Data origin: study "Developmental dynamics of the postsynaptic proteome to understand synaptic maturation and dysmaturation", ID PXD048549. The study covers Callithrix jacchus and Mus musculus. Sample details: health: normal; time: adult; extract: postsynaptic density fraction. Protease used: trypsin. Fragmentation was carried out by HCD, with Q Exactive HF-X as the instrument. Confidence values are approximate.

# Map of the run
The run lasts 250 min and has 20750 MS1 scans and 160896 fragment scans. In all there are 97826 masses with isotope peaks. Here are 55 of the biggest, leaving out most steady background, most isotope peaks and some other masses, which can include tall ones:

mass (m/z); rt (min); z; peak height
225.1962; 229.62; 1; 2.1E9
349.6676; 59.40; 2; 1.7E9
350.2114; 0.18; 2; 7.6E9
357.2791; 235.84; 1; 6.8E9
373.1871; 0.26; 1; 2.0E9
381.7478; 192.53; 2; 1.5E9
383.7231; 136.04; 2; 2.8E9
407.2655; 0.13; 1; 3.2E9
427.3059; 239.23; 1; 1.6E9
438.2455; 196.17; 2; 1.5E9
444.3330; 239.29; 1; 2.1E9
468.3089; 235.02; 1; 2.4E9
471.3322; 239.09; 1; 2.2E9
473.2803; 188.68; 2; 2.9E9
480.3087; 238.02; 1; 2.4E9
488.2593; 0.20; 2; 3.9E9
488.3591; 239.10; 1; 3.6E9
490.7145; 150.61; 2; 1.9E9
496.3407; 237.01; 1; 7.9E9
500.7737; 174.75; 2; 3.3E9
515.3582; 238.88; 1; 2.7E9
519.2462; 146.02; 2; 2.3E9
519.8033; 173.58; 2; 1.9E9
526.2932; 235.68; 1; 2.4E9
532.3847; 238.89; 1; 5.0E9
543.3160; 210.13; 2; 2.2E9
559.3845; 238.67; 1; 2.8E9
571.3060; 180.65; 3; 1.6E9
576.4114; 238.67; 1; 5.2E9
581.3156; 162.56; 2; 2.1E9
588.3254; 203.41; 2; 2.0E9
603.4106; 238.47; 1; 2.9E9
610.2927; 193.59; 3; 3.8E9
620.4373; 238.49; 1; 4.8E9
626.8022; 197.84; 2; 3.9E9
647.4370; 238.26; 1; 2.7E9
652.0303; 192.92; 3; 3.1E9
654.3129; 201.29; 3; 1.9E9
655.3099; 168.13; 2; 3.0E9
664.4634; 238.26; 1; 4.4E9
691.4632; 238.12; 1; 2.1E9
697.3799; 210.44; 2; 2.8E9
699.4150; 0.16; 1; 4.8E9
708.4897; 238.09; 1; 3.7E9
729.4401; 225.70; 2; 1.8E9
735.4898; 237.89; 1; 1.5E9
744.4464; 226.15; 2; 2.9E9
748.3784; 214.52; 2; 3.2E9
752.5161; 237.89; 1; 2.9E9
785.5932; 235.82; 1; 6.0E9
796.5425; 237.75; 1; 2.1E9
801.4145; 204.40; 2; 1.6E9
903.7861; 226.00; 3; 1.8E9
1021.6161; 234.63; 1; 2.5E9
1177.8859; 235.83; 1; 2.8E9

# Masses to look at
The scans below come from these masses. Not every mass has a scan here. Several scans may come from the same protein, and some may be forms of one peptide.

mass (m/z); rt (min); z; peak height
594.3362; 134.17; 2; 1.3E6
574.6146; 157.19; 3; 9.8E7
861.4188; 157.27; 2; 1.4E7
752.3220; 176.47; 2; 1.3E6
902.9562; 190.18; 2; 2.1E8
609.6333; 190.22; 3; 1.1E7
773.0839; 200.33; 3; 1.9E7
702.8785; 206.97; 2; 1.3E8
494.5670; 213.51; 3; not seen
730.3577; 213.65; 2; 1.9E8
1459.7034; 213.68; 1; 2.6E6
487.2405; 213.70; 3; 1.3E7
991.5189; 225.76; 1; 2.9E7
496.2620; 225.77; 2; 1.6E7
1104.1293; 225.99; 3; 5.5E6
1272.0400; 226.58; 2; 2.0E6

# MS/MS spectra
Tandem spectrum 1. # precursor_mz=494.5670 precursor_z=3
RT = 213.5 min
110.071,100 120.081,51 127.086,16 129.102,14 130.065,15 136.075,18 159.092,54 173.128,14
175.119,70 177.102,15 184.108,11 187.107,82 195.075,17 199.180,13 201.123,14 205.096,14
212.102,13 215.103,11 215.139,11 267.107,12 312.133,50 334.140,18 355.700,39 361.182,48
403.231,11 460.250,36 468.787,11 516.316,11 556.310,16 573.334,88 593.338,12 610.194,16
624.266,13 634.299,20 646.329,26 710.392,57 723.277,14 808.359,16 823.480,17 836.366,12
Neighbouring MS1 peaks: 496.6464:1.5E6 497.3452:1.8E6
Identified fragments: 175.119 [y1]; 361.182 [y3]; 460.250 [y4]; 646.329 [y5]; 634.299 [y10++]; 215.103 [b2]; 610.194 [b5]; 723.277 [b6]; 836.366 [b7]; 187.107 [a2]; 159.092 [imm(W)]
Matches: {"DVEDEILWVGER and a sodium ion in place of a proton (+21.982 Da), position not fixed by the fragments": "90%"}
From: Spectrin beta chain (SPTBN1, U3CSG0)

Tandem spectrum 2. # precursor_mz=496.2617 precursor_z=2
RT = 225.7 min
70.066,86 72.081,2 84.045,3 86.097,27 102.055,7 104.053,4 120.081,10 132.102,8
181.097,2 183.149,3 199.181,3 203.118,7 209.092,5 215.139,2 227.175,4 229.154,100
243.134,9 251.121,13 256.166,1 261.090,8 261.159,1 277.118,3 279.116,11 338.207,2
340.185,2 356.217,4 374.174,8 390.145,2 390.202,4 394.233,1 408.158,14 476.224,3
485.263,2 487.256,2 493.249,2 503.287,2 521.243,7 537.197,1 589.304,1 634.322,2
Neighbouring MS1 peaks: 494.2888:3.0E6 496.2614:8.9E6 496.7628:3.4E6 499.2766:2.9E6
Identified fragments: 132.102 [y1]; 229.154 [y2]; 279.116 [b2]; 408.158 [b3]; 521.243 [b4]; 634.322 [b5]; 340.185 [y3-H2O]; 390.145 [b3-H2O]; 251.121 [a2]; 493.249 [a4]; 487.256 [prec-H2O++]; 199.181 [LL-CO internal]; 215.139 [EL-CO internal]; 227.175 [LL internal]; 243.134 [EL internal]; 261.090 [ME internal]; 338.207 [ELL-H2O internal]; 356.217 [ELL internal]; 374.174 [MEL internal]; 485.263 [ELLE internal]; 70.066 [imm(P)]; 84.045 [imm(E-H2O)]; 86.097 [imm(L/I)]; 102.055 [imm(E)]; 104.053 [imm(M)]; 120.081 [imm(F)]
Matches: {"FMELLEPL": "99%"}
From: Spectrin beta chain (SPTBN1, U3CSG0)

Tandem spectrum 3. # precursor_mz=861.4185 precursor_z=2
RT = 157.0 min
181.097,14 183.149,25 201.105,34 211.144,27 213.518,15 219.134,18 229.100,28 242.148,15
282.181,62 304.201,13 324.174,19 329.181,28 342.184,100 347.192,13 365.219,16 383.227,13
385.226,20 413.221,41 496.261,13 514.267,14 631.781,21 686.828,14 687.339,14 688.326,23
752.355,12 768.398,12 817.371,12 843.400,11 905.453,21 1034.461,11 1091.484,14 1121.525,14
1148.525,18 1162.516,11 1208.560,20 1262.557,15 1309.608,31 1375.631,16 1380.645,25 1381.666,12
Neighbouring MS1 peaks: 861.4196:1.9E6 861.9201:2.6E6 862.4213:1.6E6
Identified fragments: 219.134 [y2]; 347.192 [y3]; 768.398 [y7]; 905.453 [y8]; 1121.525 [y10]; 1208.560 [y11]; 1309.608 [y12]; 1380.645 [y13]; 229.100 [b2]; 342.184 [b3]; 413.221 [b4]; 514.267 [b5]; 817.371 [b8]; 1148.525 [b11]; 1262.557 [b12]; 631.781 [b12++]; 1375.631 [b13]; 688.326 [b13++]; 752.355 [b14++]; 329.181 [y3-H2O]; 324.174 [b3-H2O]; 496.261 [b5-H2O]; 201.105 [a2]; 385.226 [a4]; 183.149 [PL-CO internal]; 211.144 [PL internal]; 242.148 [LQ internal]; 282.181 [PLA internal]; 383.227 [PLAT internal]
Matches: {"MPLATSTDHGHNLQTV": "99%"}
From: Spectrin beta chain (SPTBN1, U3CSG0)

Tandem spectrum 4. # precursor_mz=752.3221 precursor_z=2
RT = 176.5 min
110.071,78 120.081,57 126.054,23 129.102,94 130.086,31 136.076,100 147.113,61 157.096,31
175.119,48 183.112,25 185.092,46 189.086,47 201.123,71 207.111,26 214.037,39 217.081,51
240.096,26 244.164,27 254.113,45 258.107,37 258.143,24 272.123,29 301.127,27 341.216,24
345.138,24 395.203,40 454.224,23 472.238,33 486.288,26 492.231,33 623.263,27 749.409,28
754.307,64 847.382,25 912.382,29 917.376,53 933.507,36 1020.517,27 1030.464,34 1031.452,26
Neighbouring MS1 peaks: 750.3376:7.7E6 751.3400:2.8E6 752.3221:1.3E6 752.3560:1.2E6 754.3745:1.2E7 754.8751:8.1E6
Identified fragments: 147.113 [y1]; 492.231 [y4]; 623.263 [y5]; 754.307 [y6]; 917.376 [y7]; 1030.464 [y8]; 217.081 [b2]; 345.138 [b3]; 129.102 [y1-H2O]; 130.086 [y1-NH3]; 258.143 [y2-H2O]; 189.086 [a2]; 136.076 [imm(Y)]
Matches: {"SEQELYMMSEEK": "99%"}
From: Spectrin beta chain (SPTBN1, U3CSG0)

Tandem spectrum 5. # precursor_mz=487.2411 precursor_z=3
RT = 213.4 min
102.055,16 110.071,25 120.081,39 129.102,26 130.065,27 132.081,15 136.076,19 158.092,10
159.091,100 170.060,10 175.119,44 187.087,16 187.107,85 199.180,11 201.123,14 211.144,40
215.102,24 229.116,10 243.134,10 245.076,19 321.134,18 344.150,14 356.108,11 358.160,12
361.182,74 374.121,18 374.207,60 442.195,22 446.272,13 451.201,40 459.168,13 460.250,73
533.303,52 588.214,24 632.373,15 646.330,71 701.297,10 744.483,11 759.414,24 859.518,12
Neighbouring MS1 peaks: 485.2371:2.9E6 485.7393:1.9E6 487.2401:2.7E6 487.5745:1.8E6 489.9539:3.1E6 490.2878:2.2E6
Against scan 1, this peptide measures about 21.98 Da lighter. The peaks in common include scan 1's b2, y1, y3, y4 and y5. Shifted by that mass: that scan's b5 to 588.214, b6 to 701.297.
Identified fragments: 175.119 [y1]; 361.182 [y3]; 460.250 [y4]; 646.330 [y5]; 759.414 [y6]; 215.102 [b2]; 459.168 [b4]; 588.214 [b5]; 701.297 [b6]; 158.092 [y1-NH3]; 187.107 [a2]; 201.123 [VE-CO internal]; 229.116 [VE internal]; 243.134 [EI internal]; 245.076 [ED internal]; 356.108 [EDE-H2O internal]; 358.160 [DEI internal]; 374.121 [EDE internal]; 102.055 [imm(E)]; 159.091 [imm(W)]
Matches: {"DVEDEILWVGER": "99%"}
From: Spectrin beta chain (SPTBN1, U3CSG0)

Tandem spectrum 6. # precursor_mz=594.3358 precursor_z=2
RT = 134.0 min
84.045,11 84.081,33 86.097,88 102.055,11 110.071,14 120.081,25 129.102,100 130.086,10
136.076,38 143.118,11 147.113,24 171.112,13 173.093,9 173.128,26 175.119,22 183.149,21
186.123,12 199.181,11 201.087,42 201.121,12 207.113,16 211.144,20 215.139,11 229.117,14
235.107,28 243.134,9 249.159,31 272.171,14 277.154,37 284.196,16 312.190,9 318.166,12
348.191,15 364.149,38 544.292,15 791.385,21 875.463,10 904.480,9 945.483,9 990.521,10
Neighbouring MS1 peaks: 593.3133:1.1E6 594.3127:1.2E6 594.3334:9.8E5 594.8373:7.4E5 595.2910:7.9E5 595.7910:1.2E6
Identified fragments: 175.119 [y1]; 791.385 [y6]; 904.480 [y7]; 171.112 [b2]; 284.196 [b3]; 143.118 [a2]; 84.045 [imm(E-H2O)]; 84.081 [imm(K-NH3)]; 86.097 [imm(L/I)]; 102.055 [imm(E)]
Matches: {"GLLIEETEKR": "50%", "something unlisted": "50%"}
From: Spectrin beta chain (SPTBN1, U3CSG0), if the peptide is right

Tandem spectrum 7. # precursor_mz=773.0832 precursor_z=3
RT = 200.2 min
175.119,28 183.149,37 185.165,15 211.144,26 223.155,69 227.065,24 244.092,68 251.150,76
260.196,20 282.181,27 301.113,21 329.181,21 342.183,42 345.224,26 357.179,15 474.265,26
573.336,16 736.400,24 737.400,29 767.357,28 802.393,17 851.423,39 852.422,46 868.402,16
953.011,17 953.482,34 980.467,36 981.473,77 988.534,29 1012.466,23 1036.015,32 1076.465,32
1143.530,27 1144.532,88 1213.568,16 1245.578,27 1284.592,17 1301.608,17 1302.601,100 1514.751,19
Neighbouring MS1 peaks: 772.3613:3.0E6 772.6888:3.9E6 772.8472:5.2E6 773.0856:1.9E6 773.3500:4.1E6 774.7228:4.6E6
Identified fragments: 260.196 [y2]; 953.011 [y17++]; 988.534 [y18++]; 342.183 [b3]; 852.422 [b16++]
Matches: {"MPLATSTDHGHNLQTVQLLIK": "60%", "something unlisted": "40%"}
From: Spectrin beta chain (SPTBN1, U3CSG0), if the peptide is right
Probably mixed in: DQGTYEDYVEGLR [z=2] - 175.119 [y1]; 244.092 [b2]; 301.113 [b3]; 345.224 [y3]; 474.265 [y4]; 573.336 [y5]; 736.400 [y6]; 851.423 [y7]; 980.467 [y8]; 1143.530 [y9]

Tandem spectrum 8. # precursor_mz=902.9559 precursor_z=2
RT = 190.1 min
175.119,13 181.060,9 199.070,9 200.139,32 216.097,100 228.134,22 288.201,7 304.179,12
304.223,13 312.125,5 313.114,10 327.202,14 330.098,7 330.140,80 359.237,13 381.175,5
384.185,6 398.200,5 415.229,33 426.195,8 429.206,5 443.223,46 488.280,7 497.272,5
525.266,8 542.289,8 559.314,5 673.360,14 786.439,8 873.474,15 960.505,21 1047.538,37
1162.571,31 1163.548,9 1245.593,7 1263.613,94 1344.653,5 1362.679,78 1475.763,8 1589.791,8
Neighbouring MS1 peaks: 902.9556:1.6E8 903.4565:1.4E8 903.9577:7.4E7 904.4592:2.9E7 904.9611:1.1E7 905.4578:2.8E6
Identified fragments: 175.119 [y1]; 288.201 [y2]; 359.237 [y3]; 488.280 [y4]; 559.314 [y5]; 673.360 [y6]; 786.439 [y7]; 873.474 [y8]; 960.505 [y9]; 1047.538 [y10]; 1162.571 [y11]; 1263.613 [y12]; 1362.679 [y13]; 1475.763 [y14]; 216.097 [b2]; 330.140 [b3]; 443.223 [b4]; 542.289 [b5]; 1245.593 [y12-H2O]; 199.070 [b2-NH3]; 312.125 [b3-H2O]; 313.114 [b3-NH3]; 426.195 [b4-NH3]; 525.266 [b5-NH3]; 415.229 [a4]; 200.139 [NI-CO internal]; 228.134 [NI internal]; 327.202 [NIV internal]
Matches: {"SQNIVTDSSSLNAEAIR": "99%"}
From: Spectrin beta chain (SPTBN1, U3CSG0)

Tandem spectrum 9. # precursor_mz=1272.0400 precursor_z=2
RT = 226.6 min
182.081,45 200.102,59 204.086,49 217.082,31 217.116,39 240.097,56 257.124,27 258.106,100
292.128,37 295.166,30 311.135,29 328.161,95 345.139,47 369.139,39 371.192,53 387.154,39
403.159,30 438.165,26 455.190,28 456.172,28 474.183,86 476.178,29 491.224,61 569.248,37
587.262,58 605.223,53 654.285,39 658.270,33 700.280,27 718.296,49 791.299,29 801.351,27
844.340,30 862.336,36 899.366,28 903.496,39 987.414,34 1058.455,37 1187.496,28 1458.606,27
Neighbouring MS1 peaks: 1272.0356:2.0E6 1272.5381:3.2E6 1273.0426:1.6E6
Identified fragments: 182.081 [y1]; 295.166 [y2]; 899.366 [y7]; 200.102 [b2]; 328.161 [b3]; 491.224 [b4]; 654.285 [b5]; 801.351 [b6]; 987.414 [b8]; 1058.455 [b9]; 1187.496 [b10]; 1458.606 [b13]; 311.135 [b3-NH3]; 258.106 [DAA internal]; 345.139 [SEQ internal]; 371.192 [QEL internal]; 455.190 [QYY internal]; 474.183 [SEQE internal]; 476.178 [MSEQ internal]
Matches: {"AQQYYFDAAEAEAWMSEQELY": "99%"}
From: Spectrin beta chain (SPTBN1, U3CSG0)

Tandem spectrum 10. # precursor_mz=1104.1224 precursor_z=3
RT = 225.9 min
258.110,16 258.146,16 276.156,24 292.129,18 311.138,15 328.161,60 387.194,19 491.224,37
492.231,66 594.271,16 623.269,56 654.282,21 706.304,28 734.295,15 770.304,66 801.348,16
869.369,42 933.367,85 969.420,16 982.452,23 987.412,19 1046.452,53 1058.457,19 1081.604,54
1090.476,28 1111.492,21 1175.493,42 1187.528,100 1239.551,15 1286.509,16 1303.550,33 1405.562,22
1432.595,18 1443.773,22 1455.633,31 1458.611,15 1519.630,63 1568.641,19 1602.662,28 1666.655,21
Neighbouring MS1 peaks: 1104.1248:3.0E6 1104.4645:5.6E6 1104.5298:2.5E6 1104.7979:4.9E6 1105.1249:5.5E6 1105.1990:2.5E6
Relative to scan 9, the neutral mass is about 767.28 Da heavier. Recurring here: scan 9's b3, b4, b5, b6, b8, b9 and b13. Shifted by that mass: scan 9's y7 to 1666.655 (y13 here).
Identified fragments: 276.156 [y2]; 492.231 [y4]; 623.269 [y5]; 770.304 [y6]; 933.367 [y7]; 1046.452 [y8]; 1175.493 [y9]; 1303.550 [y10]; 1432.595 [y11]; 1519.630 [y12]; 1666.655 [y13]; 328.161 [b3]; 491.224 [b4]; 654.282 [b5]; 801.348 [b6]; 987.412 [b8]; 1058.457 [b9]; 1458.611 [b13]; 258.146 [y2-H2O]; 706.304 [y6-CH4SO]; 869.369 [y7-CH4SO]; 982.452 [y8-CH4SO]; 1111.492 [y9-CH4SO]; 1239.551 [y10-CH4SO]; 1455.633 [y12-CH4SO]; 1602.662 [y13-CH4SO]; 311.138 [b3-NH3]; 292.129 [QY internal]
Matches: {"AQQYYFDAAEAEAWM(ox)SEQELYM(ox)MSEEK": "95%"}
From: Spectrin beta chain (SPTBN1, U3CSG0)

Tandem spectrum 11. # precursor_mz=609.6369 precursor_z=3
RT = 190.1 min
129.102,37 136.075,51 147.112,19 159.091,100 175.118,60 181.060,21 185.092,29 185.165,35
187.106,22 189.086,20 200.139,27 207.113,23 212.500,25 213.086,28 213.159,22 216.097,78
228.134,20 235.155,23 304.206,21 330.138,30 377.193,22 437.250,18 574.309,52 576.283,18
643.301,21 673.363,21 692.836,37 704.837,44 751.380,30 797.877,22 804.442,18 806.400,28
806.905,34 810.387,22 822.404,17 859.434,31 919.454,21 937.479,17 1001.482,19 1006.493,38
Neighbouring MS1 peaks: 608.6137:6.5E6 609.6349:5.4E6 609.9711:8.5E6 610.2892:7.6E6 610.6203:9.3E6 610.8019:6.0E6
Identified fragments: 175.118 [y1]; 673.363 [y6]; 643.301 [y12++]; 692.836 [y13++]; 806.400 [y15++]; 216.097 [b2]; 330.138 [b3]; 806.905 [y15++ isotope]
Matches: {"SQNIVTDSSSLNAEAIR, carrying a sodium ion in place of a proton (+21.982 Da) at an undetermined site": "40%", "something unlisted": "60%"}
From: Spectrin beta chain (SPTBN1, U3CSG0), if the peptide is right

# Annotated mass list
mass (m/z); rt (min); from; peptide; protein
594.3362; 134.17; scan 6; GLLIEETEKR (uncertain); SPTBN1, if the peptide is right
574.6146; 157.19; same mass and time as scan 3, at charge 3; MPLATSTDHGHNLQTV; SPTBN1
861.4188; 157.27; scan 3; MPLATSTDHGHNLQTV; SPTBN1
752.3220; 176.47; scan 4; SEQELYMMSEEK; SPTBN1
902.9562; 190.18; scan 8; SQNIVTDSSSLNAEAIR; SPTBN1
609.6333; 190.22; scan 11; SQNIVTDSSSLNAEAIR + a sodium ion in place of a proton (+21.982 Da) (site open) (only a guess); SPTBN1, if the peptide is right
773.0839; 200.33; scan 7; MPLATSTDHGHNLQTVQLLIK (uncertain); SPTBN1, if the peptide is right
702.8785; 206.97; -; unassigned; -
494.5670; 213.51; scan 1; DVEDEILWVGER with a sodium ion in place of a proton (+21.982 Da) (unlocalised); SPTBN1
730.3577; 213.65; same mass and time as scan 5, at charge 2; DVEDEILWVGER; SPTBN1
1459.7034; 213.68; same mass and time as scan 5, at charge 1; DVEDEILWVGER; SPTBN1
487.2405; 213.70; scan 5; DVEDEILWVGER; SPTBN1
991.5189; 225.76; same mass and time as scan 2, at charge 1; FMELLEPL; SPTBN1
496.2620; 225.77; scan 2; FMELLEPL; SPTBN1
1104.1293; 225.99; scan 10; AQQYYFDAAEAEAWM(ox)SEQELYM(ox)MSEEK; SPTBN1
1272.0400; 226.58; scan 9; AQQYYFDAAEAEAWMSEQELY; SPTBN1

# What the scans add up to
- Scans 1, 2, 3, 4, 5, 8, 9 and 10: 7 peptides of Spectrin beta chain (SPTBN1, U3CSG0). These scans cover residues 1467-1474, 1493-1520, 1548-1564 and 1594-1620 of its 2364 residues. Scans 6, 7 and 11 may belong here too.